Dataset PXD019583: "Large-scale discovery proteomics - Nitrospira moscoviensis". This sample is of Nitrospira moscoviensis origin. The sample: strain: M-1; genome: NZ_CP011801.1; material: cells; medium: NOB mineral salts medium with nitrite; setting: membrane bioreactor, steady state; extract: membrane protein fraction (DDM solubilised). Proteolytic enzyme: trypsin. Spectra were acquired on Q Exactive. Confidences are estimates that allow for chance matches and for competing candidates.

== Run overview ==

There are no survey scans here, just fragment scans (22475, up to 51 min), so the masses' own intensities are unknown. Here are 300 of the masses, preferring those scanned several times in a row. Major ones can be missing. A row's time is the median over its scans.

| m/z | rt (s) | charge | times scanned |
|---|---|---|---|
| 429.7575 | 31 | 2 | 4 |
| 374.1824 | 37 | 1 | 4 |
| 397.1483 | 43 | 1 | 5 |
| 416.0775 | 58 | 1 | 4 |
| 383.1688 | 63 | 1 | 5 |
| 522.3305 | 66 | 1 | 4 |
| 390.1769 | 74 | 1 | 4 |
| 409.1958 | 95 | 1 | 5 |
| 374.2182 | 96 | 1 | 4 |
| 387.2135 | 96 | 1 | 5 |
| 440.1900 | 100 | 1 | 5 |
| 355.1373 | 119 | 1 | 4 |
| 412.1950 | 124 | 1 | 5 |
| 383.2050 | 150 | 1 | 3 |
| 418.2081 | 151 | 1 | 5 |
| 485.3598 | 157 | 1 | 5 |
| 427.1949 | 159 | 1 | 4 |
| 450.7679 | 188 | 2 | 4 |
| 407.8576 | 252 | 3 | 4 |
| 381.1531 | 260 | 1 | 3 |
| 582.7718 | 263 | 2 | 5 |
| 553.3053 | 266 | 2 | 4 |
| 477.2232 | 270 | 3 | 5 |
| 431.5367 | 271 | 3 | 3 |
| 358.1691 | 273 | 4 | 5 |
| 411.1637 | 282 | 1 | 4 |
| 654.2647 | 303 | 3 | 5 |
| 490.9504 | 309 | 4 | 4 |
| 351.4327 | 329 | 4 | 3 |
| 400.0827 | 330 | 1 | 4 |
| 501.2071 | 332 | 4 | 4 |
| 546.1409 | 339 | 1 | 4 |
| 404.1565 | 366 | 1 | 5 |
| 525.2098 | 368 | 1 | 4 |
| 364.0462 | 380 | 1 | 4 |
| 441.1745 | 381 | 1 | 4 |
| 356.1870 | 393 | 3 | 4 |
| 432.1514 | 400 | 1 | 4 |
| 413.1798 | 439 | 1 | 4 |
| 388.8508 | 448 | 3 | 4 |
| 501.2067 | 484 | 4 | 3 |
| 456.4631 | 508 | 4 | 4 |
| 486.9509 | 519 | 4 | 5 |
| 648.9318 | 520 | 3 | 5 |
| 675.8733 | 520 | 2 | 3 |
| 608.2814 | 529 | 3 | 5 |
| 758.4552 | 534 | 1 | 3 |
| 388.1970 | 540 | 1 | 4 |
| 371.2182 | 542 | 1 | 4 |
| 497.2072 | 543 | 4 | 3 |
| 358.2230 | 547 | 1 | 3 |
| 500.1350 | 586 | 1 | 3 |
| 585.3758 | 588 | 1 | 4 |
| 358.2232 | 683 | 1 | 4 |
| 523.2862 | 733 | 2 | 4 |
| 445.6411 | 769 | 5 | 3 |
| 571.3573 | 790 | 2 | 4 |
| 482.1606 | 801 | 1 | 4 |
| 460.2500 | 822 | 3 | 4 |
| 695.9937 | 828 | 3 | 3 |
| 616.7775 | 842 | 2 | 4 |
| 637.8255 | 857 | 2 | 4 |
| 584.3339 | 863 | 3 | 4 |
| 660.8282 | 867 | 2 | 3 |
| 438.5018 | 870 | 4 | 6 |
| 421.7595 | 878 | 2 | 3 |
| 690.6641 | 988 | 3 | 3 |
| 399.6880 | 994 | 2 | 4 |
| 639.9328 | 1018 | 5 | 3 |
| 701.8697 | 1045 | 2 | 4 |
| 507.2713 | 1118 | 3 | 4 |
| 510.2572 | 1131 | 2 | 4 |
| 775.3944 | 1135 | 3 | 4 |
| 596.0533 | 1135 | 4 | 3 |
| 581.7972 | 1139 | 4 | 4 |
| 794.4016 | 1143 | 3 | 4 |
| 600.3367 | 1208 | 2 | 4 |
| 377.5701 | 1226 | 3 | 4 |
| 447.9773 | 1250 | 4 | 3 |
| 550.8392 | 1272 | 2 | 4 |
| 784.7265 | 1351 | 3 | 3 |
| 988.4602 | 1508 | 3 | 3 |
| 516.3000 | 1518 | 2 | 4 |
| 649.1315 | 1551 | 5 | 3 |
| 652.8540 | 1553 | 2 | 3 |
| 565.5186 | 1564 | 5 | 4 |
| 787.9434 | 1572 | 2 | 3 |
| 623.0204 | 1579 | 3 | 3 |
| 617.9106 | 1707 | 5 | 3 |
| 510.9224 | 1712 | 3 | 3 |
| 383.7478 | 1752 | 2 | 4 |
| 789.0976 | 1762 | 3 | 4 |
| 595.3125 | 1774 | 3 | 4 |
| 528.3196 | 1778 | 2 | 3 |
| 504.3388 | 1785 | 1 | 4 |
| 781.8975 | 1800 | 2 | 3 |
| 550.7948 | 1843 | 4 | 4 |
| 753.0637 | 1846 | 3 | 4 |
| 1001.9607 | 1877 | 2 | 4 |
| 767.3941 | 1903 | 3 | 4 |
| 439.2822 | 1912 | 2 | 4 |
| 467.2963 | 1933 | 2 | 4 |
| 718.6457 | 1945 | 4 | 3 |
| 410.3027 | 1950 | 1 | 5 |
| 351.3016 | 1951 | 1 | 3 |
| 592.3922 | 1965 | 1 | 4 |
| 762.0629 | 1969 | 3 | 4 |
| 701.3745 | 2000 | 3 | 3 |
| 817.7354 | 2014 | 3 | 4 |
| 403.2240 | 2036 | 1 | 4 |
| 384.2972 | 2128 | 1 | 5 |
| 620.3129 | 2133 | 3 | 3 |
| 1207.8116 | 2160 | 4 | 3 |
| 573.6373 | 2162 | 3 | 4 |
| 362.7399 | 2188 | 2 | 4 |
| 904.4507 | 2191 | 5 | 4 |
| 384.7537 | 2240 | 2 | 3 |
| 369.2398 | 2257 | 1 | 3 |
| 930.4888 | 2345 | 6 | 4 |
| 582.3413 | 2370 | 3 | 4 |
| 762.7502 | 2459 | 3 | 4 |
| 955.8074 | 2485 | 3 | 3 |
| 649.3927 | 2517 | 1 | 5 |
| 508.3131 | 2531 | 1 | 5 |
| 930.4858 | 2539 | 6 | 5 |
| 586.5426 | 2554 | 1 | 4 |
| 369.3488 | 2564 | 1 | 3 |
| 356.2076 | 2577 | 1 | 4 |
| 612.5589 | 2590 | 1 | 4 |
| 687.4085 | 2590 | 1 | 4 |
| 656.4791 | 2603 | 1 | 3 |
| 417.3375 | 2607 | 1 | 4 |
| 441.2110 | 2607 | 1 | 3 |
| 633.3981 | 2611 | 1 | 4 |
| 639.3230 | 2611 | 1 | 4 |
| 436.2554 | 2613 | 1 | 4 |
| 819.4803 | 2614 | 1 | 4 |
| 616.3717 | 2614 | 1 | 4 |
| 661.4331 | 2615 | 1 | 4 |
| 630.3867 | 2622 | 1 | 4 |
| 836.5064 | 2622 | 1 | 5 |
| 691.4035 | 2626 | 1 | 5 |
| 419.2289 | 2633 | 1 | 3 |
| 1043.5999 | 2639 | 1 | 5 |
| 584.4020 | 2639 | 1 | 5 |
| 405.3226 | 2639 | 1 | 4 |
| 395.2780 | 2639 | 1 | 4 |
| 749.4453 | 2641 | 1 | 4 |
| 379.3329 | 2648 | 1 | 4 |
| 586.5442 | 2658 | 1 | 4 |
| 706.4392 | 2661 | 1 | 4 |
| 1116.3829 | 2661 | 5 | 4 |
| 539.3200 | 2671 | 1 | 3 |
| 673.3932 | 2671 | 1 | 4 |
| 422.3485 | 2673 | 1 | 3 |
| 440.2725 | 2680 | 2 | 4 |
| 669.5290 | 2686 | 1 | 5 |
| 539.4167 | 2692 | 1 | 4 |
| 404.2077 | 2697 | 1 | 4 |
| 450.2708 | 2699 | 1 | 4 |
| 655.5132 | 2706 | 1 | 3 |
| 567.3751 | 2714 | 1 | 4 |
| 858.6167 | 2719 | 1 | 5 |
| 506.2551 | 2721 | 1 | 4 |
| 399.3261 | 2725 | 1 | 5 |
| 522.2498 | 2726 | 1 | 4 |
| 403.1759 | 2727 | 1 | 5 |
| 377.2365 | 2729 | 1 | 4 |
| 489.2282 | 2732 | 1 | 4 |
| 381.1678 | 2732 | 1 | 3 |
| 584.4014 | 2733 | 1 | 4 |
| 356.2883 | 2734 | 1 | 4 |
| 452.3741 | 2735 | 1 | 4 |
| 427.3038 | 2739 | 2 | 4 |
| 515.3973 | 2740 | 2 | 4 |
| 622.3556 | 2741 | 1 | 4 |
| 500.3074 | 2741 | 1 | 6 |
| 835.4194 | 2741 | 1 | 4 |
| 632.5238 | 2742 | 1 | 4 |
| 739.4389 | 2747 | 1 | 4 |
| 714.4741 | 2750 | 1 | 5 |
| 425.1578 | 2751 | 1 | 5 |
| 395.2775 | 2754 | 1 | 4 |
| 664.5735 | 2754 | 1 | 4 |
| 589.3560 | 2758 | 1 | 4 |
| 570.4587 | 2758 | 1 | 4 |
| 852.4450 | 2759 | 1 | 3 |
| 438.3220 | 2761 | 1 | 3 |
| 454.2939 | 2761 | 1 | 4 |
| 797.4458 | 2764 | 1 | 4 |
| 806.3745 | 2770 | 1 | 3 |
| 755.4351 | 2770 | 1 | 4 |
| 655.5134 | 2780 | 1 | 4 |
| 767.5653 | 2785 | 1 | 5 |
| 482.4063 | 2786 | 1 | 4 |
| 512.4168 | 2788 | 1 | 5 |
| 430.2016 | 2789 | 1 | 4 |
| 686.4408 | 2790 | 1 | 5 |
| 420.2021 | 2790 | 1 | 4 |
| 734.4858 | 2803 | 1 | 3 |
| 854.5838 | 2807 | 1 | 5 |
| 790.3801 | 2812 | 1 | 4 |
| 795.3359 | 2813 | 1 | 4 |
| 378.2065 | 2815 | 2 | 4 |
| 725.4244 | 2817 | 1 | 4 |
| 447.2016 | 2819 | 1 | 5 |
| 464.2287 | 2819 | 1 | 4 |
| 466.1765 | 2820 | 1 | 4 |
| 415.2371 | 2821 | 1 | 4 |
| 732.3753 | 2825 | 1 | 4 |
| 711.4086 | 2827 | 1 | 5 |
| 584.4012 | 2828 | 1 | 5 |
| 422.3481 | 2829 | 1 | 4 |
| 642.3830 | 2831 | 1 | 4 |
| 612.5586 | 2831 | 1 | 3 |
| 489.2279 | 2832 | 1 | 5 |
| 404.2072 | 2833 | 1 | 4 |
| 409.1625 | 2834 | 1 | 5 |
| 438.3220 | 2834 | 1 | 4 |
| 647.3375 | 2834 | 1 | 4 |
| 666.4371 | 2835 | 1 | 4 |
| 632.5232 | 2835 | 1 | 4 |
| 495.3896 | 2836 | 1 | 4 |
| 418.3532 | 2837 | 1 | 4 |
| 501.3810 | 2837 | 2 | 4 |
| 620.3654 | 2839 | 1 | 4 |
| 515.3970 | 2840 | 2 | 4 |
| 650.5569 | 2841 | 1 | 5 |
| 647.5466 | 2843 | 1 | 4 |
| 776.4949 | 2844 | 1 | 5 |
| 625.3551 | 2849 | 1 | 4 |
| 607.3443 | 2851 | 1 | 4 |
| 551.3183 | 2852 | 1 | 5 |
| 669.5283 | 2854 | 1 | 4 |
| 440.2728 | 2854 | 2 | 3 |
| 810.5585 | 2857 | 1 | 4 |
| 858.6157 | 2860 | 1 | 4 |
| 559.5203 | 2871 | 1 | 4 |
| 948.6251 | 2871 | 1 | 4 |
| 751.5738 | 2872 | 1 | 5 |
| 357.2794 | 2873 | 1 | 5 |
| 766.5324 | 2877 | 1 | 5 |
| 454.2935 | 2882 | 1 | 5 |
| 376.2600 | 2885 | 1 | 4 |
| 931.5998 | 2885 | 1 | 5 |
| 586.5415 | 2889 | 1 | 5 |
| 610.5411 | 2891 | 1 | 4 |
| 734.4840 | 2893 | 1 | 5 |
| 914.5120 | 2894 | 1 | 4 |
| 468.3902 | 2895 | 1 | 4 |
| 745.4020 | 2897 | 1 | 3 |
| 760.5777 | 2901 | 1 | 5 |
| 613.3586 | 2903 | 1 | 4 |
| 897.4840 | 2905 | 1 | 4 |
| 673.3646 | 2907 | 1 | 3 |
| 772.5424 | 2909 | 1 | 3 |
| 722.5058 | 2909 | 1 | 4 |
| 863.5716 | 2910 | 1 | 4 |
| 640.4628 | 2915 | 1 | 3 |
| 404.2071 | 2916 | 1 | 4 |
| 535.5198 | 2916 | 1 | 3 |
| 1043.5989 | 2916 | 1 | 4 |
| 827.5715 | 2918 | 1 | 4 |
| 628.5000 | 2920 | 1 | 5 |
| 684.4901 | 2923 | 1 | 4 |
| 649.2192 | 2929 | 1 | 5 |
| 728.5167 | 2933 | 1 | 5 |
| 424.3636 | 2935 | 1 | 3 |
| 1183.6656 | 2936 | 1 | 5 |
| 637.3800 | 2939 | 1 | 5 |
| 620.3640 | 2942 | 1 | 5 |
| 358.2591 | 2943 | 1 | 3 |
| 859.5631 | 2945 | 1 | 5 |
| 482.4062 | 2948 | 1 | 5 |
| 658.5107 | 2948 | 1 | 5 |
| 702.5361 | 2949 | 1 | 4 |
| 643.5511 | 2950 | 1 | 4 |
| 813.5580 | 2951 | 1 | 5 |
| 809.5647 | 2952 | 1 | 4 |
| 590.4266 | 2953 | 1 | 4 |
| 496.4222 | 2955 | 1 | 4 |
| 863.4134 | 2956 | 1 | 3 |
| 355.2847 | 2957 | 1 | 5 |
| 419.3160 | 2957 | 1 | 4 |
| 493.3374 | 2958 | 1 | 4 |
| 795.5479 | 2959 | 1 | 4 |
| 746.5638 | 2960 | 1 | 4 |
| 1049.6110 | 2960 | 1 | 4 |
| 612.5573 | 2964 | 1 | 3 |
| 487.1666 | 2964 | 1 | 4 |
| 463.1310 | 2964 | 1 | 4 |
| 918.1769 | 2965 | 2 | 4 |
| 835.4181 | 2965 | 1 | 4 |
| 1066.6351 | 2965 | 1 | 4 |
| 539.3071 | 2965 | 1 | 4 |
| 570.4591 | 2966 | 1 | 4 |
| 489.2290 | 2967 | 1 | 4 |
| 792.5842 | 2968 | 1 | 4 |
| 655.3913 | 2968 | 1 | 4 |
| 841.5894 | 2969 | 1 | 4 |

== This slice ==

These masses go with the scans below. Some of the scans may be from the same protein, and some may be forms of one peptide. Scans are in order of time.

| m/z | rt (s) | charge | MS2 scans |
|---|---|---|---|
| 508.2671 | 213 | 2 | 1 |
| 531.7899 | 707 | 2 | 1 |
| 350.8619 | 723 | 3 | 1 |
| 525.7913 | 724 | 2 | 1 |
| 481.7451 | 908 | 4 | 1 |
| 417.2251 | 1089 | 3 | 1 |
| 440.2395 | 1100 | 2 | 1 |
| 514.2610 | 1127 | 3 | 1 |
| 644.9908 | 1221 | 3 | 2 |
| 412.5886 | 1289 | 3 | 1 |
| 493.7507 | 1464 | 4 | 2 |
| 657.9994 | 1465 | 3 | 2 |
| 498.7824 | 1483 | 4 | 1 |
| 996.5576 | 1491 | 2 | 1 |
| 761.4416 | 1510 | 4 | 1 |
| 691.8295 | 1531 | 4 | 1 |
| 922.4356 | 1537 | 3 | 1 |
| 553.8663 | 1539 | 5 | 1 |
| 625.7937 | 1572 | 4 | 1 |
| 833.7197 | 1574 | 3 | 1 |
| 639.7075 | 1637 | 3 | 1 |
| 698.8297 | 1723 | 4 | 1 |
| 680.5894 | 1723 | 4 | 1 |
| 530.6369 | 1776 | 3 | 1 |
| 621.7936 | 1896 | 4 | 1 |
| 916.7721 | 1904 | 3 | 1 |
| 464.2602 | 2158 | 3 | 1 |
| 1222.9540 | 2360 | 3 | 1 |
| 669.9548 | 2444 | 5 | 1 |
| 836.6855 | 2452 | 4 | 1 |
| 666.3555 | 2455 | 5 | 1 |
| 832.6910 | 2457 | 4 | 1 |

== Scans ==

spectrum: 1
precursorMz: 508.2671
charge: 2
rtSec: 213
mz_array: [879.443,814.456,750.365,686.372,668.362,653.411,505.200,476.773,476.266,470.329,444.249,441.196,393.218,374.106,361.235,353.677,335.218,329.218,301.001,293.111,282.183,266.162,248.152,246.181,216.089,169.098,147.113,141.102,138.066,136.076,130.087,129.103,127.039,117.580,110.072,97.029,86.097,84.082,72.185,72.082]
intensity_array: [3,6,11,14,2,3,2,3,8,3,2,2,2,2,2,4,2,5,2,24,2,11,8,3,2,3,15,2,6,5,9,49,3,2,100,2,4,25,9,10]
Peptide call: HKLEDM[Oxidation]VK - confident
Protein: Bacterioferritin (bfrA, A0A0K2G9N6)
Ion assignments: immonium V = 72.08 | immonium K-NH3 = 84.08 | immonium L/I = 86.10 | immonium H = 110.07 | y1-H2O = 129.10 | y1-NH3 = 130.09 | y1 = 147.11 | y2 = 246.18 | b2-H2O = 248.15 | b2 = 266.16 | y3-CH4SO = 329.22 | b3-H2O = 361.24 | y3 = 393.22 | y4-CH4SO = 444.25 | precursor-CH4SO^2 = 476.27 | internal LEDM[Oxidation] = 505.20 | y6-CH4SO = 686.37 | y6 = 750.37

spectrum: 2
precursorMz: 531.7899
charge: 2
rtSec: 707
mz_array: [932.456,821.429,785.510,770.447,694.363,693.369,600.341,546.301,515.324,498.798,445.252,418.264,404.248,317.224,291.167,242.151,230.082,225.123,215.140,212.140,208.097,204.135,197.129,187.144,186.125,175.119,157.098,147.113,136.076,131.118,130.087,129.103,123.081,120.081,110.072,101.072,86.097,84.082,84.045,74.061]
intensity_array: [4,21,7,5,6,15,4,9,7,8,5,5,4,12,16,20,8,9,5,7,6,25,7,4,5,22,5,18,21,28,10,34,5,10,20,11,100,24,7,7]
Peptide call: LQQFTQAAR - confident
Protein: Potassium channel domain-containing protein (NITMOv2_1356, A0A0K2GA84)
Ion assignments: immonium T = 74.06 | immonium Q-NH3 = 84.05 | immonium L/I = 86.10 | immonium Q = 101.07 | immonium F = 120.08 | y1 = 175.12 | b2-NH3 = 225.12 | b2 = 242.15 | y4 = 445.25 | y5 = 546.30 | y6 = 693.37 | y7 = 821.43 | y8-NH3 = 932.46

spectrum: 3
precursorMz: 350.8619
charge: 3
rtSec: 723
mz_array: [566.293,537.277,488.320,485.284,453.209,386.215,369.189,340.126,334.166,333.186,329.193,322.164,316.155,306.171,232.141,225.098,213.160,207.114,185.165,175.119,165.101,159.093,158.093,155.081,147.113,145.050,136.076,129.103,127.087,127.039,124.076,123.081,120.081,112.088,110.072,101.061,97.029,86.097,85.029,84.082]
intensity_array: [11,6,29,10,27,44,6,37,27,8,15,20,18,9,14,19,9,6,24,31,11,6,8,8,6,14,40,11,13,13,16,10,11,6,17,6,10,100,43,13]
Peptide call: SHDLLVGPGR - confident
Protein: Dihydroxy-acid dehydratase (ilvD, A0A0K2GGT9)
Ion assignments: immonium L/I = 86.10 | immonium H = 110.07 | immonium R-NH3 = 112.09 | internal GP-CO = 127.09 | internal GP = 155.08 | y1-NH3 = 158.09 | y3^2 = 165.10 | y1 = 175.12 | internal LV-CO = 185.17 | internal LV = 213.16 | b2 = 225.10 | y2 = 232.14 | y3 = 329.19 | b6^2 = 333.19 | b3 = 340.13 | y4-NH3 = 369.19 | y4 = 386.22 | b4 = 453.21 | y5 = 485.28 | b5 = 566.29

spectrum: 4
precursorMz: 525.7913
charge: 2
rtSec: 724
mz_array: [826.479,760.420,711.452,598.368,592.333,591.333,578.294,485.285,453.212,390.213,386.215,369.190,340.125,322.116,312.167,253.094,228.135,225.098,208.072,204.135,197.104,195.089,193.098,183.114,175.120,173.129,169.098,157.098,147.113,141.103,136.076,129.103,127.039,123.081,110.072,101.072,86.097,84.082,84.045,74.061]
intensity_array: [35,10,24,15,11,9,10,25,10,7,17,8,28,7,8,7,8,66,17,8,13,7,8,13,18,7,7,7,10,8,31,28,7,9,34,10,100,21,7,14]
Same neutral mass as scan 3, at another charge and at about the same time. Recurring here: scan 3's b2, b3, b4, y1, y4 and y5.
Peptide call: SHDLLVGPGR - confident
Protein: Dihydroxy-acid dehydratase (ilvD, A0A0K2GGT9)
Ion assignments: immonium L/I = 86.10 | immonium H = 110.07 | internal VG-CO = 129.10 | internal VG = 157.10 | y1 = 175.12 | a2 = 197.10 | b2 = 225.10 | internal HD = 253.09 | y3-NH3 = 312.17 | b3-H2O = 322.12 | b3 = 340.13 | y4-NH3 = 369.19 | y4 = 386.22 | b4 = 453.21 | y5 = 485.29 | y6 = 598.37 | y7 = 711.45 | y8 = 826.48

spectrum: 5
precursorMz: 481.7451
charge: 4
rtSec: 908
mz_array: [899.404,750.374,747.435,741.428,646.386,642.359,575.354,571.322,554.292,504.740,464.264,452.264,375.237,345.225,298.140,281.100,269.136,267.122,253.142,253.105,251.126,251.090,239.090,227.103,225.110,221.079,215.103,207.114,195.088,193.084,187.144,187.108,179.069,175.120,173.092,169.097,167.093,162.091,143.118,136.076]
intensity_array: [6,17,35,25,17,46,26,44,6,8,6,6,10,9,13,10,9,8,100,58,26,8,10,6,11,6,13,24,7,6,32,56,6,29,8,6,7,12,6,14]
Peptide call: FSGATHGLM[Oxidation]AGHVAPEAVR - probable
Protein: Dihydroxy-acid dehydratase (ilvD, A0A0K2GGT9)
Ion assignments: y1 = 175.12 | a2 = 207.11 | internal APE = 298.14 | y3 = 345.23 | y5-NH3 = 554.29 | y5 = 571.32 | y6 = 642.36 | y7 = 741.43
Likely interfering peptide: DVTATVTVR/2 at m/z 481.27, with b2 = 215.10 | y3 = 375.24 | y5 = 575.35 | y6 = 646.39 | y7 = 747.44

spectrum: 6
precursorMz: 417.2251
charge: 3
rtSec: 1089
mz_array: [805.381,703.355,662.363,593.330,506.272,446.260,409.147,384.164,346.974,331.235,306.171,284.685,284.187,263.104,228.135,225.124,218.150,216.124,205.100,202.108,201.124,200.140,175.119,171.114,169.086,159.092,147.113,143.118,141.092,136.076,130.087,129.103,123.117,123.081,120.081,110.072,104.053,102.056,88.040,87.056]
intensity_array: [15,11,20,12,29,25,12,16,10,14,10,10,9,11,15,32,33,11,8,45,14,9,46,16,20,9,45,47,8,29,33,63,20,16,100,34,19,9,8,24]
Peptide call: NGDRITFDIAK - confident
Protein: Dihydroxy-acid dehydratase (ilvD, A0A0K2GGT9)
Ion assignments: a1 = 87.06 | immonium D = 88.04 | immonium F = 120.08 | y1-H2O = 129.10 | y1-NH3 = 130.09 | y1 = 147.11 | y2-H2O = 200.14 | y2-NH3 = 201.12 | y2 = 218.15 | y3 = 331.24 | y4 = 446.26 | y5 = 593.33

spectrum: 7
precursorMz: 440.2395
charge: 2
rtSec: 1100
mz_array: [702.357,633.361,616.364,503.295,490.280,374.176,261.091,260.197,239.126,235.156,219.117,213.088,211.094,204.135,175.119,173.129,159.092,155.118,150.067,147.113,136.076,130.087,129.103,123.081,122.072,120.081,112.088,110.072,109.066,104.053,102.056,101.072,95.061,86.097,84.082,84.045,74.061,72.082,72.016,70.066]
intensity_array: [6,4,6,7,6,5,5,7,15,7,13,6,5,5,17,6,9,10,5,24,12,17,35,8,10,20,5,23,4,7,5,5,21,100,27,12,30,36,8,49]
Peptide call: M[Oxidation]VMELLK - probable; or MVM[Oxidation]ELLK - unlikely
The fragments leave the site open.
Protein: Dihydroxy-acid dehydratase (ilvD, A0A0K2GGT9)
Ion assignments for the leading candidate: immonium V = 72.08 | immonium E-H2O = 84.05 | immonium K-NH3 = 84.08 | immonium L/I = 86.10 | immonium E = 102.06 | immonium M = 104.05 | y1-H2O = 129.10 | y1-NH3 = 130.09 | y1 = 147.11 | a2 = 219.12 | y2 = 260.20 | internal MEL = 374.18 | y5 = 633.36

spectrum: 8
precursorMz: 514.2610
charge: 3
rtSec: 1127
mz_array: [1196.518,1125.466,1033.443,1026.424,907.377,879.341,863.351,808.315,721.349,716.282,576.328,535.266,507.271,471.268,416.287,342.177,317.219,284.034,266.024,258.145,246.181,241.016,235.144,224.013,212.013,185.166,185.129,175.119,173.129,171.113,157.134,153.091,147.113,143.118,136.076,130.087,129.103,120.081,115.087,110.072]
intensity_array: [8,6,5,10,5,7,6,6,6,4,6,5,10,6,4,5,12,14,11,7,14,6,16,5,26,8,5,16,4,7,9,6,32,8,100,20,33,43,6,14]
Peptide call: VYDREEDAFVAVK - confident
Protein: Dihydroxy-acid dehydratase (ilvD, A0A0K2GGT9)
Ion assignments: immonium F = 120.08 | y1-H2O = 129.10 | y1-NH3 = 130.09 | immonium Y = 136.08 | internal VA-CO = 143.12 | y1 = 147.11 | internal VA = 171.11 | a2 = 235.14 | y2 = 246.18 | y3 = 317.22 | y4 = 416.29 | y12^2 = 721.35 | b7 = 907.38

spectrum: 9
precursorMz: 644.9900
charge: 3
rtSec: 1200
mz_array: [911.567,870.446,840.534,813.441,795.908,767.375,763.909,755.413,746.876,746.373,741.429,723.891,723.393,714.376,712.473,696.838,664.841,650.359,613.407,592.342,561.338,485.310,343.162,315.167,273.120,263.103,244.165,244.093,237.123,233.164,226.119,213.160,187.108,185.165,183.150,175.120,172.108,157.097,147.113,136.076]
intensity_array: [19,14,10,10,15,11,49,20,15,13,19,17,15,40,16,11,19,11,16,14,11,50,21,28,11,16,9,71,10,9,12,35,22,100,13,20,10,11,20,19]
Peptide call: AGDVVVIRYEGPSGGPGM[Oxidation]R - probable
Protein: Dihydroxy-acid dehydratase (ilvD, A0A0K2GGT9)
Ion assignments: immonium Y = 136.08 | y1 = 175.12 | b3 = 244.09 | a4 = 315.17 | b4 = 343.16 | y13-CH4SO^2 = 664.84 | y13^2 = 696.84 | y14-CH4SO^2 = 714.38 | y14^2 = 746.37 | y14^2 iso1 = 746.88 | y15-CH4SO^2 = 763.91 | y15^2 = 795.91

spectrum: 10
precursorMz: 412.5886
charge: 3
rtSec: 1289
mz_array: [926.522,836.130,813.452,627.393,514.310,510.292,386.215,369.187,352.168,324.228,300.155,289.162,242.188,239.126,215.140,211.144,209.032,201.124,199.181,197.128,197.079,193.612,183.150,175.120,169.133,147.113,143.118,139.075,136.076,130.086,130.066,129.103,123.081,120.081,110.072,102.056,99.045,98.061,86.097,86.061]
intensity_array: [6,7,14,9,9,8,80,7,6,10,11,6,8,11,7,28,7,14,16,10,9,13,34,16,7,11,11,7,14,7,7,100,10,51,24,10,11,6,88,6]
Peptide call: VPLLADLKPGGR - confident
Protein: Dihydroxy-acid dehydratase (ilvD, A0A0K2GGT9)
Ion assignments: immonium L/I = 86.10 | a2 = 169.13 | y1 = 175.12 | y4^2 = 193.61 | b2 = 197.13 | y3 = 289.16 | internal LAD = 300.16 | internal PLL = 324.23 | y4-NH3 = 369.19 | y4 = 386.22 | internal PLLAD = 510.29 | y5 = 514.31 | y6 = 627.39 | y8 = 813.45

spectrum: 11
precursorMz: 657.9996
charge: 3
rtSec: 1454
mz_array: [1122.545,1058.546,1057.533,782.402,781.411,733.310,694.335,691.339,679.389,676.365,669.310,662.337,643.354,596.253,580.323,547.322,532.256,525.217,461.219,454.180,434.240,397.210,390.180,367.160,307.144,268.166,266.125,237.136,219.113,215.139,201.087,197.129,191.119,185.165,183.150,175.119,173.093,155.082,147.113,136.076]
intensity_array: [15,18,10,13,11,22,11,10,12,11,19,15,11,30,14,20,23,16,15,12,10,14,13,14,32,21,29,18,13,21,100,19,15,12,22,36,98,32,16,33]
Peptide call: AELTAVHQYLLHAAM[Oxidation]C[Carbamidomethyl]K - confident
Protein: Bacterioferritin (bfrA, A0A0K2G9N6)
Ion assignments: immonium Y = 136.08 | y1 = 147.11 | a2 = 173.09 | internal LT-H2O = 197.13 | b2 = 201.09 | internal LT = 215.14 | internal VH = 237.14 | internal HQ = 266.13 | y2 = 307.14 | y6^2 = 367.16 | y3-CH4SO = 390.18 | b4-H2O = 397.21 | y3 = 454.18 | y4-CH4SO = 461.22 | y4 = 525.22 | y5-CH4SO = 532.26 | y5 = 596.25 | y11-CH4SO^2 = 662.34 | y6-CH4SO = 669.31 | y11^2 = 694.34 | y6 = 733.31 | y7-CH4SO = 782.40 | y9-CH4SO = 1058.55 | y9 = 1122.55

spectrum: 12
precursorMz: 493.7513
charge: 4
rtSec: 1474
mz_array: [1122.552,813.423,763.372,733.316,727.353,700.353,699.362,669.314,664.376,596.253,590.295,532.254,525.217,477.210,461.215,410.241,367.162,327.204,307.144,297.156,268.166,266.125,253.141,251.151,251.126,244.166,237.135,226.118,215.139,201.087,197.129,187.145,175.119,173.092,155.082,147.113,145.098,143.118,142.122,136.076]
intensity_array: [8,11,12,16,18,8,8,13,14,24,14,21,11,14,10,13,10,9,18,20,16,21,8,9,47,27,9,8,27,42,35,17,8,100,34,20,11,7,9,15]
The same neutral mass as scan 11, at another charge and at about the same time. Shared peaks include scan 11's b2, y1, y2, y4, y5, y6, y6^2 and y9.
Peptide call: AELTAVHQYLLHAAM[Oxidation]C[Carbamidomethyl]K - probable
Protein: Bacterioferritin (bfrA, A0A0K2G9N6)
Ion assignments: immonium Y = 136.08 | y1 = 147.11 | a2 = 173.09 | b2 = 201.09 | y2 = 307.14 | y6^2 = 367.16 | y4-CH4SO = 461.22 | y4 = 525.22 | y5-CH4SO = 532.25 | y5 = 596.25 | y6-CH4SO = 669.31 | y6 = 733.32 | y9 = 1122.55

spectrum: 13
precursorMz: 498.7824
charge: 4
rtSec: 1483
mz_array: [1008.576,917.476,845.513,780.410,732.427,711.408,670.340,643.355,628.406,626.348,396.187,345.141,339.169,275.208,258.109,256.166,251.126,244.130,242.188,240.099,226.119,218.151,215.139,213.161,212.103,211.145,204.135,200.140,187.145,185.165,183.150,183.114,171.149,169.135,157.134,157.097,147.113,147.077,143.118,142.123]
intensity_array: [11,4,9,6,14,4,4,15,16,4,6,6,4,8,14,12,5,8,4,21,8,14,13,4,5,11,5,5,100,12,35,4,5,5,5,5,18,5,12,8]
Peptide call: TIEQVGLDKYLSEQIKK - confident
Protein: Bacterioferritin (bfrA, A0A0K2G9N6)
Ion assignments: y1 = 147.11 | a2 = 187.15 | b2 = 215.14 | y2 = 275.21 | internal SEQ = 345.14 | y10^2 = 626.35 | y12^2 = 711.41 | y6 = 732.43 | y7 = 845.51 | y8 = 1008.58

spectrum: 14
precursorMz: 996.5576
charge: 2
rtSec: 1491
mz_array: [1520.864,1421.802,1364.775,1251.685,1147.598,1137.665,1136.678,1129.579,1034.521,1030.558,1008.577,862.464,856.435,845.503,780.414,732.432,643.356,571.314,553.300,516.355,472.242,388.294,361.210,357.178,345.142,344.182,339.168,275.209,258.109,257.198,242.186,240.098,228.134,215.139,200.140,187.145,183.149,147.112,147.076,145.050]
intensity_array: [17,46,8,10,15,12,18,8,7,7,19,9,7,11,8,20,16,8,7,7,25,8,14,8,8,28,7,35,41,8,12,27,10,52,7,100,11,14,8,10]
The same neutral mass as scan 13, at another charge and at about the same time. Recurring here: that scan's b2, y1, y2, y6, y7 and y8.
Peptide call: TIEQVGLDKYLSEQIKK - confident
Protein: Bacterioferritin (bfrA, A0A0K2G9N6)
Ion assignments: y1 = 147.11 | a2 = 187.15 | internal QV-CO = 200.14 | b2 = 215.14 | internal QV = 228.13 | internal EQ-H2O = 240.10 | internal IK = 242.19 | y2-H2O = 257.20 | internal EQ = 258.11 | y2 = 275.21 | internal EQV-H2O = 339.17 | b3 = 344.18 | internal SEQ = 345.14 | internal EQV = 357.18 | y3 = 388.29 | b4 = 472.24 | y4 = 516.36 | b5-H2O = 553.30 | b5 = 571.31 | y6 = 732.43 | y7 = 845.50 | b8 = 856.44 | y8 = 1008.58 | b10-H2O = 1129.58 | y9 = 1136.68 | b10 = 1147.60 | y10 = 1251.69 | y11 = 1364.78 | y12 = 1421.80 | y13 = 1520.86

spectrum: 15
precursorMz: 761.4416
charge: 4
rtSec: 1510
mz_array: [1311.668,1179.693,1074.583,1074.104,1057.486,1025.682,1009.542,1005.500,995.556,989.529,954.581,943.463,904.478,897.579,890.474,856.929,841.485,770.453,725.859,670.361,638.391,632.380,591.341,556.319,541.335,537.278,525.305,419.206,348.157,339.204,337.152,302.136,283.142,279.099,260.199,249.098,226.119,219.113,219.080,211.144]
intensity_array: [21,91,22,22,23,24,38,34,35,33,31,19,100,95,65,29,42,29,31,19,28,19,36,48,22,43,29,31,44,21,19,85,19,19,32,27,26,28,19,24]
Peptide call: DAKERDGQQVLRPLSNPIKPTGGLVILK - possible
Protein: Dihydroxy-acid dehydratase (ilvD, A0A0K2GGT9), if the peptide is right
Ion assignments: y2 = 260.20 | internal PTGGLV = 525.31 | y9 = 897.58 | b16^2 = 904.48 | b18^2 = 1009.54 | y10 = 1025.68

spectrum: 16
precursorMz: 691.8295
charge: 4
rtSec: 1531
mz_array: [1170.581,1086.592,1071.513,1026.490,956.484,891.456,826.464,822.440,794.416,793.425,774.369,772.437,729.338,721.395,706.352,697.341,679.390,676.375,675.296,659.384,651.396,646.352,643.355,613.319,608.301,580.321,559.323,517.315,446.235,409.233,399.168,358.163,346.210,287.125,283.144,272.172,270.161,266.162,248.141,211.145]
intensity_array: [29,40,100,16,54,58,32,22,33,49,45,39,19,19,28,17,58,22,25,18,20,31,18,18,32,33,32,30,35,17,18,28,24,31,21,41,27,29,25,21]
Peptide call: HKLEDM[Oxidation]VKDSEEHVDYFETQLR - probable
Protein: Bacterioferritin (bfrA, A0A0K2G9N6)
Ion assignments: b2 = 266.16 | internal LED = 358.16 | y4 = 517.32 | y5 = 646.35 | b6-CH4SO = 706.35 | b12^2 = 729.34 | y12-H2O^2 = 774.37 | y6 = 793.43 | y7 = 956.48 | y8 = 1071.51 | y9 = 1170.58

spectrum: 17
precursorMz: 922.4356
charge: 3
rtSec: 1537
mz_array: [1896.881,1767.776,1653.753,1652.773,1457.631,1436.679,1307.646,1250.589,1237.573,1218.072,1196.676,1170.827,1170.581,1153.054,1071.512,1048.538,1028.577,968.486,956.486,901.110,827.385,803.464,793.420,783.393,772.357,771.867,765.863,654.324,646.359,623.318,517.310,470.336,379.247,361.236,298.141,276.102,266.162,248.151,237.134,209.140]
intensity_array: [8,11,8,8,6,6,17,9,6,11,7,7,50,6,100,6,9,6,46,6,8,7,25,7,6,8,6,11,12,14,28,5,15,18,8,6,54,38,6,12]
Peptide call: HKLEDM[Oxidation]VKDSEEHVDYFETQLR as its M+1 isotope - confident
Protein: Bacterioferritin (bfrA, A0A0K2G9N6)
Ion assignments: internal HV-CO = 209.14 | internal HV = 237.13 | b2-H2O = 248.15 | b2 = 266.16 | b3-H2O = 361.24 | b3 = 379.25 | y4 = 517.31 | b5 = 623.32 | y5 = 646.36 | y10^2 = 654.32 | y6 = 793.42 | y7 = 956.49 | b9-CH4SO = 1048.54 | y8 = 1071.51 | y9 = 1170.58 | y10 = 1307.65 | y11 = 1436.68 | y13 = 1652.77 | y14 = 1767.78

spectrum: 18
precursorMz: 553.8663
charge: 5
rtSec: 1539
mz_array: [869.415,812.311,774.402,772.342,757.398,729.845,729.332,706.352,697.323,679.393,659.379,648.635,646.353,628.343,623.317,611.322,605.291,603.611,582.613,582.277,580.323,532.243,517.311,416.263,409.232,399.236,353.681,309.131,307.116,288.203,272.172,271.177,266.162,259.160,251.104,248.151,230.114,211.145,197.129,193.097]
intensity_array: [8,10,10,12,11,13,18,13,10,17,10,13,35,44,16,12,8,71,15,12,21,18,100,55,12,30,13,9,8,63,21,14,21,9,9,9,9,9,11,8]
Peptide call: HKLEDM[Oxidation]VKDSEEHVDYFETQLR as its M+1 isotope - probable
Protein: Bacterioferritin (bfrA, A0A0K2G9N6)
Ion assignments: internal TQ = 230.11 | b2-H2O = 248.15 | y4^2 = 259.16 | b2 = 266.16 | y2-NH3 = 271.18 | y2 = 288.20 | y3-NH3 = 399.24 | y3 = 416.26 | y4 = 517.31 | b13^3 = 532.24 | b15^3 = 603.61 | b5 = 623.32 | y5-H2O = 628.34 | y5 = 646.35 | b6-CH4SO = 706.35 | b12^2 = 729.33 | b7 = 869.42

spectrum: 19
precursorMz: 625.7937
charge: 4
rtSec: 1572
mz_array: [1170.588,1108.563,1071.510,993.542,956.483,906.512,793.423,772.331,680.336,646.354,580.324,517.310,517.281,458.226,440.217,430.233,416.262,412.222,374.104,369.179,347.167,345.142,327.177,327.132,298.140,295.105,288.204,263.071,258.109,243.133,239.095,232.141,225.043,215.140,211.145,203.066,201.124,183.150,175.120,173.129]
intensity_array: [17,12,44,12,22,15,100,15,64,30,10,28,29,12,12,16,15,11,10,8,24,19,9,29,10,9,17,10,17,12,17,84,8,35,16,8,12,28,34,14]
Peptide call: LEDM[Oxidation]VKDSEEHVDYFETQLR as its M+1 isotope - confident
Protein: Bacterioferritin (bfrA, A0A0K2G9N6)
Ion assignments: y1 = 175.12 | internal DS = 203.07 | a2 = 215.14 | b2 = 243.13 | internal DM[Oxidation] = 263.07 | y2 = 288.20 | y3 = 416.26 | internal VKDS = 430.23 | y4 = 517.31 | y5 = 646.35 | b13^2 = 772.33 | y6 = 793.42 | y7 = 956.48 | y8 = 1071.51 | y9 = 1170.59

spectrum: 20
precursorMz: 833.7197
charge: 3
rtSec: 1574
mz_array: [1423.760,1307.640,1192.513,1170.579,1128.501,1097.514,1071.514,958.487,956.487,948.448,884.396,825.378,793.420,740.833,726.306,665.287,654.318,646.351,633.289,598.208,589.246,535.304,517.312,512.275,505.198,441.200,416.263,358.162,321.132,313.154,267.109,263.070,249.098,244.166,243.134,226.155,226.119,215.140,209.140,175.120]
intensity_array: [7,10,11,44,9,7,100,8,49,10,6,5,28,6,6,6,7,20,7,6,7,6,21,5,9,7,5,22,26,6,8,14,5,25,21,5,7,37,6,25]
Relative to scan 16, the neutral mass is about 265.15 Da lighter. Recurring here: scan 16's y4, y5, y6, y7, y8 and y9.
Peptide call: LEDM[Oxidation]VKDSEEHVDYFETQLR - confident
Protein: Bacterioferritin (bfrA, A0A0K2G9N6)
Ion assignments: y1 = 175.12 | a2 = 215.14 | b2 = 243.13 | internal EH-H2O = 249.10 | internal DM[Oxidation] = 263.07 | internal EH = 267.11 | b3 = 358.16 | y3 = 416.26 | b4-CH4SO = 441.20 | b4 = 505.20 | y4 = 517.31 | y5 = 646.35 | y10^2 = 654.32 | b11^2 = 665.29 | y6 = 793.42 | y14^2 = 884.40 | y15^2 = 948.45 | y7 = 956.49 | y8 = 1071.51 | y9 = 1170.58 | b10 = 1192.51 | y10 = 1307.64

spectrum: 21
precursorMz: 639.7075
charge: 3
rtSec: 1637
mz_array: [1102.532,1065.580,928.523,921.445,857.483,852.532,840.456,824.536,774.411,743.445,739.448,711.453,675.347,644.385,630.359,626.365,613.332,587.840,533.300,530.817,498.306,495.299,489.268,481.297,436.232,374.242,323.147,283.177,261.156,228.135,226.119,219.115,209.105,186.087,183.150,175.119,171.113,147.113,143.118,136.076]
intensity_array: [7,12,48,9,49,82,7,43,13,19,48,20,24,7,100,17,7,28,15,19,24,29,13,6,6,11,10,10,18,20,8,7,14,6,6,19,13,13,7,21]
Peptide call: RLLDAGLLHANLPTVTGR - confident
Protein: Dihydroxy-acid dehydratase (ilvD, A0A0K2GGT9)
Ion assignments: y1 = 175.12 | internal AN = 186.09 | internal HA = 209.11 | internal HAN = 323.15 | internal LHAN = 436.23 | b9^2 = 495.30 | b4 = 498.31 | b10^2 = 530.82 | y5 = 533.30 | b11^2 = 587.84 | y6-NH3 = 613.33 | b6 = 626.37 | y6 = 630.36 | b12^2 = 644.39 | a7 = 711.45 | b7 = 739.45 | y7 = 743.45 | a8 = 824.54 | y8-NH3 = 840.46 | b8 = 852.53 | y8 = 857.48 | y9 = 928.52 | y10 = 1065.58
Likely interfering peptide: LGGMM[Oxidation]VWDLNK/2 at m/z 640.31, with y1 = 147.11 | b2 = 171.11 | b3 = 228.14 | y2 = 261.16 | y3 = 374.24 | y4 = 489.27 | y5 = 675.35 | y6 = 774.41

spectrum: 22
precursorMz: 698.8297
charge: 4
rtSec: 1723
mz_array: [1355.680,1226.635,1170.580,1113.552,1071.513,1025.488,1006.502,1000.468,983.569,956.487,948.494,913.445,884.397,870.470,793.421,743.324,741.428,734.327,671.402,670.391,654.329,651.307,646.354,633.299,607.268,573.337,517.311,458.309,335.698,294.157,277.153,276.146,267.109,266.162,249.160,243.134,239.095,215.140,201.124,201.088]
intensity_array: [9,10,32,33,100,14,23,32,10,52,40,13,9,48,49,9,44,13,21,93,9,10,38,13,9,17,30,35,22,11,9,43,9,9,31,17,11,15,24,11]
Peptide call: [Formyl]-HKLEDM[Oxidation]VKDSEEHVDYFETQLR - possible
Protein: Bacterioferritin (bfrA, A0A0K2G9N6), if the peptide is right
Ion assignments: internal LE-CO = 215.14 | internal LE = 243.13 | a2 = 266.16 | internal EH = 267.11 | b2-H2O = 276.15 | b2 = 294.16 | y4 = 517.31 | b5-H2O = 633.30 | y5 = 646.35 | b5 = 651.31 | y10^2 = 654.33 | b12-H2O^2 = 734.33 | y6 = 793.42 | y14^2 = 884.40 | y7 = 956.49 | y8 = 1071.51 | y9 = 1170.58

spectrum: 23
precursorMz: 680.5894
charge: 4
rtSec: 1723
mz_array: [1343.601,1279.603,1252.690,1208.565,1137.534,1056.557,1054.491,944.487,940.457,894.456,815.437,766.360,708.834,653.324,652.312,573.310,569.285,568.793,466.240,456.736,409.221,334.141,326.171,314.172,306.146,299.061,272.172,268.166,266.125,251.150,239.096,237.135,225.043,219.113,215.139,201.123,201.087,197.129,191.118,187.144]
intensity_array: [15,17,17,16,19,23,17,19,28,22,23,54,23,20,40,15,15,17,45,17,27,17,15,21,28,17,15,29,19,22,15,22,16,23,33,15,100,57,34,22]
Against scan 11, the neutral mass is about 747.35 Da heavier. Shared peaks include that scan's b2. Moved by the same mass: scan 11's y1 to 894.46 (y7 here), y2 to 1054.49 (y8 here), y5 to 1343.60 (y11 here).
Peptide call: AELTAVHQYLLHAAM[Oxidation]C[Carbamidomethyl]KNWGYAR - probable
Protein: Bacterioferritin (bfrA, A0A0K2G9N6)
Ion assignments: b2 = 201.09 | b3 = 314.17 | y3 = 409.22 | y4 = 466.24 | y5 = 652.31 | y6 = 766.36 | y7 = 894.46 | y8 = 1054.49 | y9-CH4SO = 1137.53 | y10-CH4SO = 1208.57 | y11-CH4SO = 1279.60 | y11 = 1343.60

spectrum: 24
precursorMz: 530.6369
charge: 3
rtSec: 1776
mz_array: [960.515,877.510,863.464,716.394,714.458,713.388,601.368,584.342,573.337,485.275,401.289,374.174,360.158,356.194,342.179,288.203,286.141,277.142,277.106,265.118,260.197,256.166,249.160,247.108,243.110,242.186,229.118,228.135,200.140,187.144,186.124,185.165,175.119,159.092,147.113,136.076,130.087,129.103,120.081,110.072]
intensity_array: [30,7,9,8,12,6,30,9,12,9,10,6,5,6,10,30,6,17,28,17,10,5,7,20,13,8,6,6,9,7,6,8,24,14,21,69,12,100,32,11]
Peptide call: AKEGVVEYLNQVLK - confident
Protein: Bacterioferritin (bfrA, A0A0K2G9N6)
Ion assignments: y1-H2O = 129.10 | y1-NH3 = 130.09 | immonium Y = 136.08 | y1 = 147.11 | b2 = 200.14 | y2-H2O = 242.19 | internal GVV = 256.17 | y2 = 260.20 | internal EGV = 286.14 | internal NQV = 342.18 | internal LNQ = 356.19 | b5 = 485.28 | b6 = 584.34 | y5 = 601.37 | b7 = 713.39 | y6 = 714.46 | y7 = 877.51
Likely interfering peptide: EYVIKPFDAELLR/3 at m/z 531.63, with y1 = 175.12 | y2 = 288.20 | y3 = 401.29 | y6 = 716.39 | y7 = 863.46 | y8 = 960.52

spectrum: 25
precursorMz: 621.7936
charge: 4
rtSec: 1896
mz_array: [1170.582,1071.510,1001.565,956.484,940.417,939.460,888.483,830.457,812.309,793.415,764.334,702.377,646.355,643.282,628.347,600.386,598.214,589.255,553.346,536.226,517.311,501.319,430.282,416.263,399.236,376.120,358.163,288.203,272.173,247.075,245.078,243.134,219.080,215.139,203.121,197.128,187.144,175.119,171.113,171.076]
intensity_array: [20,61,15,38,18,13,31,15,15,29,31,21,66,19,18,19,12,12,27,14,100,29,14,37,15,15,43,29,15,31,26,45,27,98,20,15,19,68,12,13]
Peptide call: LEDMVKDSEEHVDYFETQLR as its M+1 isotope - confident
Protein: Bacterioferritin (bfrA, A0A0K2G9N6)
Ion assignments: y1 = 175.12 | a2 = 215.14 | internal DM-CO = 219.08 | b2 = 243.13 | internal ED = 245.08 | internal DM = 247.08 | y2 = 288.20 | b3 = 358.16 | internal EDM = 376.12 | y3-NH3 = 399.24 | y3 = 416.26 | y4 = 517.31 | y5-H2O = 628.35 | y5 = 646.36 | b13^2 = 764.33 | y6 = 793.42 | y7-NH3 = 939.46 | y7 = 956.48 | y8 = 1071.51 | y9 = 1170.58

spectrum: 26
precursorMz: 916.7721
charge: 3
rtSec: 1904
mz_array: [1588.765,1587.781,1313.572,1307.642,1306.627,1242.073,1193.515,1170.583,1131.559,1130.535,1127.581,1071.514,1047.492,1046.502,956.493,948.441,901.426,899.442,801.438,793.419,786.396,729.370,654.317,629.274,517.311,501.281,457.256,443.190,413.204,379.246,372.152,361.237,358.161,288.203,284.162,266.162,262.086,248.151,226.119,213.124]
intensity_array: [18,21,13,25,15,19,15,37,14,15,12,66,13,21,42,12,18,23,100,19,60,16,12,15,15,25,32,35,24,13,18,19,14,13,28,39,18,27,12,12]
Compared with scan 16, the neutral mass is about 15.99 Da lighter. Shared peaks include scan 16's b2, y4, y6, y7, y8 and y9.
Peptide call: HKLEDMVKDSEEHVDYFETQLR - probable
Protein: Bacterioferritin (bfrA, A0A0K2G9N6)
Ion assignments: b2-H2O = 248.15 | b2 = 266.16 | y2 = 288.20 | internal LED = 358.16 | b3-H2O = 361.24 | b3 = 379.25 | y4 = 517.31 | y6 = 793.42 | y15^2 = 948.44 | y7 = 956.49 | y8 = 1071.51 | y9 = 1170.58 | y20^2 = 1242.07 | y10 = 1307.64

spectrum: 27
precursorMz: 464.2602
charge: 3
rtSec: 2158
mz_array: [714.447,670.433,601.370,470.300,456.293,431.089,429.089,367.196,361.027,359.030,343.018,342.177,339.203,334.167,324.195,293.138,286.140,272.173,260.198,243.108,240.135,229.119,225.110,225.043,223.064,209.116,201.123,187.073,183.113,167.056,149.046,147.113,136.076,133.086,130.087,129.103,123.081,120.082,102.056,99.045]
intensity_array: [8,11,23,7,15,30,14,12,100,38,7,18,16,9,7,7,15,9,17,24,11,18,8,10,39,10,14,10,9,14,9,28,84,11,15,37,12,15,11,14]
Relative to scan 24, the neutral mass is about 199.13 Da lighter. Shared peaks include scan 24's y1, y2, y5 and y6. Shifted by that mass: that scan's b5 to 286.14 (b3 here).
Peptide call: EGVVEYLNQVLK - confident
Protein: Bacterioferritin (bfrA, A0A0K2G9N6)
Ion assignments: a1 = 102.06 | y1-H2O = 129.10 | y1-NH3 = 130.09 | immonium Y = 136.08 | y1 = 147.11 | b2 = 187.07 | y2 = 260.20 | b3 = 286.14 | internal NQV = 342.18 | b4-H2O = 367.20 | y4-NH3 = 470.30 | y5 = 601.37 | y6 = 714.45

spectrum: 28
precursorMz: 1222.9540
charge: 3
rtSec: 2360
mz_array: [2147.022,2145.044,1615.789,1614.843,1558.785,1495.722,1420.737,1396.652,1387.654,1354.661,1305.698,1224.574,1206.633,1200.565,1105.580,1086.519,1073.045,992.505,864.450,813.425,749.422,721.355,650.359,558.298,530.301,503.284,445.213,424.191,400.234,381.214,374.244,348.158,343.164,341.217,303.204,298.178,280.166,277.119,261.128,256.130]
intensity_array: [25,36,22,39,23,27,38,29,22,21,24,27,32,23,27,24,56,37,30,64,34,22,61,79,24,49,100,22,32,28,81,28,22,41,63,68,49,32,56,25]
Peptide call: LNLPSLM[Oxidation]LYGGSIM[Oxidation]PGTFQGHDVTIQDVFEAVGK - probable
Protein: Dihydroxy-acid dehydratase (ilvD, A0A0K2GGT9)
Ion assignments: internal PGT = 256.13 | internal LM[Oxidation] = 261.13 | internal FE = 277.12 | internal LPS-H2O = 280.17 | internal LPS = 298.18 | y3 = 303.20 | b3 = 341.22 | internal QDV = 343.16 | internal SLM[Oxidation] = 348.16 | y4 = 374.24 | internal M[Oxidation]LY = 424.19 | internal PSLM[Oxidation] = 445.21 | y5 = 503.28 | internal PSLM[Oxidation]L = 558.30 | y6 = 650.36 | y7 = 749.42 | y8 = 864.45 | y9 = 992.51 | y20^2 = 1073.05 | y10 = 1105.58 | y11 = 1206.63 | y12 = 1305.70 | y13 = 1420.74 | y15 = 1614.84 | y20 = 2145.04

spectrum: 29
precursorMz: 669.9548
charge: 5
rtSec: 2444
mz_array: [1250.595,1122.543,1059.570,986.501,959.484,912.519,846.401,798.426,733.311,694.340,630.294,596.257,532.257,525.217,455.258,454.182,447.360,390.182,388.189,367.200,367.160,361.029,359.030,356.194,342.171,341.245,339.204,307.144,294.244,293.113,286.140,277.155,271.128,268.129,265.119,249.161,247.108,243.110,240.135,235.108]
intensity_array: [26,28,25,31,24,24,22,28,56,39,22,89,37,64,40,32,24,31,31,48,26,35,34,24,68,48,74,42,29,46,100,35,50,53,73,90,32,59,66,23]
Peptide call: EGVVEYLNQVLKAELTAVHQYLLHAAM[Oxidation]C[Carbamidomethyl]K as its M+2 isotope - probable
Protein: Bacterioferritin (bfrA, A0A0K2G9N6)
Ion assignments: b3-H2O = 268.13 | b3 = 286.14 | y2 = 307.14 | internal LNQ = 356.19 | y6^2 = 367.16 | b4-H2O = 367.20 | y3-CH4SO = 390.18 | y3 = 454.18 | y4 = 525.22 | y5-CH4SO = 532.26 | y5 = 596.26 | y11^2 = 694.34 | y6 = 733.31 | y7 = 846.40 | y8 = 959.48 | y17^2 = 986.50 | y9 = 1122.54 | y10 = 1250.60

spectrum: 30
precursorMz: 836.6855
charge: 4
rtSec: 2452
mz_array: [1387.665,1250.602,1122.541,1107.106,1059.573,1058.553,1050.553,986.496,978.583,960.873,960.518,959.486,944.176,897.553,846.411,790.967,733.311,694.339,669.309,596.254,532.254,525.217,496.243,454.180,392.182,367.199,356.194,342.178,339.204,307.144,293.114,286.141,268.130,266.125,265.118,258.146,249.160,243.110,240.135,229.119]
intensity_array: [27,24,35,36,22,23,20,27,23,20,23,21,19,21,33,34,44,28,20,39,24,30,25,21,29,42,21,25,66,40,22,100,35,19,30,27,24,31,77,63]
Relative to scan 11, the neutral mass is about 1371.74 Da heavier. Shared peaks include scan 11's y2, y3, y4, y5, y6, y9 and y11^2.
Peptide call: EGVVEYLNQVLKAELTAVHQYLLHAAM[Oxidation]C[Carbamidomethyl]K - confident
Protein: Bacterioferritin (bfrA, A0A0K2G9N6)
Ion assignments: internal VE = 229.12 | internal NQ = 243.11 | a3 = 258.15 | internal EY-CO = 265.12 | internal HQ = 266.13 | b3-H2O = 268.13 | b3 = 286.14 | internal EY = 293.11 | y2 = 307.14 | internal NQV = 342.18 | internal LNQ = 356.19 | b4-H2O = 367.20 | internal VEY = 392.18 | y3 = 454.18 | y12^3 = 496.24 | y4 = 525.22 | y5-CH4SO = 532.25 | y5 = 596.25 | y11^2 = 694.34 | y6 = 733.31 | y7 = 846.41 | y24^3 = 944.18 | y8 = 959.49 | y17^2 = 986.50 | y18^2 = 1050.55 | y9-CH4SO = 1058.55 | y9 = 1122.54 | y10 = 1250.60 | y11 = 1387.67

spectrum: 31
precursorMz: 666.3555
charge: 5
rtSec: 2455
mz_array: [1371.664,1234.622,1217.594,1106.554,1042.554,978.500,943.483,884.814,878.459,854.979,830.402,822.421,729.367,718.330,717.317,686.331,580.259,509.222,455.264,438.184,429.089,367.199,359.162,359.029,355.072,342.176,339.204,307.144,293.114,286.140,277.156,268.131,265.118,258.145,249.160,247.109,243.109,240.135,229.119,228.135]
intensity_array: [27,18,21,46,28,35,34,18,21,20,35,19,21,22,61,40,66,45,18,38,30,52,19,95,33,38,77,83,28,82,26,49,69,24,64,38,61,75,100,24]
Relative to scan 30, this peptide measures about 15.97 Da lighter. Shared peaks include that scan's b3 and y2. Shifted by that mass, divided by the ion's charge: that scan's y9 to 1106.55, y10 to 1234.62, y11 to 1371.66, y17^2 to 978.50, y18^2 to 1042.55.
Peptide call: EGVVEYLNQVLKAELTAVHQYLLHAAMC[Carbamidomethyl]K - confident
Protein: Bacterioferritin (bfrA, A0A0K2G9N6)
Ion assignments: internal LN = 228.14 | internal VE = 229.12 | internal NQ = 243.11 | internal YL-CO = 249.16 | a3 = 258.15 | internal EY-CO = 265.12 | b3-H2O = 268.13 | internal YL = 277.16 | b3 = 286.14 | internal EY = 293.11 | y2 = 307.14 | internal NQV = 342.18 | y6^2 = 359.16 | b4-H2O = 367.20 | y3 = 438.18 | internal LNQV = 455.26 | y4 = 509.22 | y5 = 580.26 | y11^2 = 686.33 | y6 = 717.32 | y7 = 830.40 | y15^2 = 878.46 | y8 = 943.48 | y17^2 = 978.50 | y18^2 = 1042.55 | y9 = 1106.55 | y10-NH3 = 1217.59 | y10 = 1234.62 | y11 = 1371.66

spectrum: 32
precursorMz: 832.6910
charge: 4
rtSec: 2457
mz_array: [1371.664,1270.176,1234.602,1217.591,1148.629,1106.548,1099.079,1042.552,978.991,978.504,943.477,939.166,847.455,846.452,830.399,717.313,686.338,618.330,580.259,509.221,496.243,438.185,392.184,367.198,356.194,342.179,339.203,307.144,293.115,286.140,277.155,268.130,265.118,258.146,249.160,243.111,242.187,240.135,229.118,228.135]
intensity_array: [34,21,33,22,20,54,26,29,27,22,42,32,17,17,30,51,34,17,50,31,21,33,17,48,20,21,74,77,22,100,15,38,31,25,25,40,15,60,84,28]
The same neutral mass as scan 31, at another charge and at about the same time. Shared peaks include scan 31's y7, y8, y9, y10, y11, y11^2, y17^2 and y18^2.
Peptide call: EGVVEYLNQVLKAELTAVHQYLLHAAMC[Carbamidomethyl]K - confident
Protein: Bacterioferritin (bfrA, A0A0K2G9N6)
Ion assignments: internal LN = 228.14 | internal VE = 229.12 | internal LK = 242.19 | internal NQ = 243.11 | internal YL-CO = 249.16 | a3 = 258.15 | internal EY-CO = 265.12 | b3-H2O = 268.13 | internal YL = 277.16 | b3 = 286.14 | internal EY = 293.12 | y2 = 307.14 | internal NQV = 342.18 | internal LNQ = 356.19 | b4-H2O = 367.20 | internal VEY = 392.18 | y3 = 438.19 | b5-H2O = 496.24 | y4 = 509.22 | y5 = 580.26 | y11^2 = 686.34 | y6 = 717.31 | y7 = 830.40 | y8 = 943.48 | y17^2 = 978.50 | y18^2 = 1042.55 | y19^2 = 1099.08 | y9 = 1106.55 | y20^2 = 1148.63 | y10-NH3 = 1217.59 | y10 = 1234.60 | y11 = 1371.66

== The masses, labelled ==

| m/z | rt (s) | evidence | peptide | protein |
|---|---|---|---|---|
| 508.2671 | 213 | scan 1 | HKLEDM[Oxidation]VK | bfrA |
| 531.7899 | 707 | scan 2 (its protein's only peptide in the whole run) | LQQFTQAAR | Potassium channel domain-containing protein (A0A0K2GA84) (rests on one peptide) |
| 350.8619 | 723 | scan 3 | SHDLLVGPGR | ilvD |
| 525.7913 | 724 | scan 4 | SHDLLVGPGR | ilvD |
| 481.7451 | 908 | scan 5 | FSGATHGLM[Oxidation]AGHVAPEAVR | ilvD |
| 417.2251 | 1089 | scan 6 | NGDRITFDIAK | ilvD |
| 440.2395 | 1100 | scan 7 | M[Oxidation]VMELLK (site uncertain) | ilvD |
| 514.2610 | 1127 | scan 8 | VYDREEDAFVAVK | ilvD |
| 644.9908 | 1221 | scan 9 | AGDVVVIRYEGPSGGPGM[Oxidation]R | ilvD |
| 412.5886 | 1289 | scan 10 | VPLLADLKPGGR | ilvD |
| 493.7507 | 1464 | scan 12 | AELTAVHQYLLHAAM[Oxidation]C[Carbamidomethyl]K | bfrA |
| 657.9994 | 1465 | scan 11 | AELTAVHQYLLHAAM[Oxidation]C[Carbamidomethyl]K | bfrA |
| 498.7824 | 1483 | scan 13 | TIEQVGLDKYLSEQIKK | bfrA |
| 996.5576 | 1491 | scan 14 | TIEQVGLDKYLSEQIKK | bfrA |
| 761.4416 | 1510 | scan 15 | DAKERDGQQVLRPLSNPIKPTGGLVILK (uncertain) | ilvD, if the peptide is right |
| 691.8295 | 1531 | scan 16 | HKLEDM[Oxidation]VKDSEEHVDYFETQLR | bfrA |
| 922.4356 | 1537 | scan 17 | HKLEDM[Oxidation]VKDSEEHVDYFETQLR as its M+1 isotope | bfrA |
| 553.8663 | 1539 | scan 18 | HKLEDM[Oxidation]VKDSEEHVDYFETQLR as its M+1 isotope | bfrA |
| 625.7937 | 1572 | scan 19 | LEDM[Oxidation]VKDSEEHVDYFETQLR as its M+1 isotope | bfrA |
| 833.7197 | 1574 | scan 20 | LEDM[Oxidation]VKDSEEHVDYFETQLR | bfrA |
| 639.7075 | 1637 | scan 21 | RLLDAGLLHANLPTVTGR | ilvD |
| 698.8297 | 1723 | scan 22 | [Formyl]-HKLEDM[Oxidation]VKDSEEHVDYFETQLR (only a guess) | bfrA, if the peptide is right |
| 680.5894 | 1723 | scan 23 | AELTAVHQYLLHAAM[Oxidation]C[Carbamidomethyl]KNWGYAR | bfrA |
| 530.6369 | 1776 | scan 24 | AKEGVVEYLNQVLK | bfrA |
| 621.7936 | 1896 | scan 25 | LEDMVKDSEEHVDYFETQLR as its M+1 isotope | bfrA |
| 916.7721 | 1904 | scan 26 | HKLEDMVKDSEEHVDYFETQLR | bfrA |
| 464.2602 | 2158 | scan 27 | EGVVEYLNQVLK | bfrA |
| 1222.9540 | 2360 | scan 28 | LNLPSLM[Oxidation]LYGGSIM[Oxidation]PGTFQGHDVTIQDVFEAVGK | ilvD |
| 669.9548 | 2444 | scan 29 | EGVVEYLNQVLKAELTAVHQYLLHAAM[Oxidation]C[Carbamidomethyl]K as its M+2 isotope | bfrA |
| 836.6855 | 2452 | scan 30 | EGVVEYLNQVLKAELTAVHQYLLHAAM[Oxidation]C[Carbamidomethyl]K | bfrA |
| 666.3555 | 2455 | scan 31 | EGVVEYLNQVLKAELTAVHQYLLHAAMC[Carbamidomethyl]K | bfrA |
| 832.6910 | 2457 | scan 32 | EGVVEYLNQVLKAELTAVHQYLLHAAMC[Carbamidomethyl]K | bfrA |

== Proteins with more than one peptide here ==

- Scans 1, 11, 12, 13, 14, 16, 17, 18, 19, 20, 23, 24, 25, 26, 27, 29, 30, 31 and 32: 9 peptides of Bacterioferritin (bfrA, A0A0K2G9N6). These scans cover residues 3-39 and 118-156 of its 156 residues. Scan 22 may belong here too.
- Scans 3, 4, 5, 6, 7, 8, 9, 10, 21 and 28: 9 peptides of Dihydroxy-acid dehydratase (ilvD, A0A0K2GGT9). These scans cover residues 9-18, 139-172, 240-246, 303-314, 332-349, 410-422, 428-446, 472-490 and 499-509 of its 557 residues. Scan 15 may belong here too.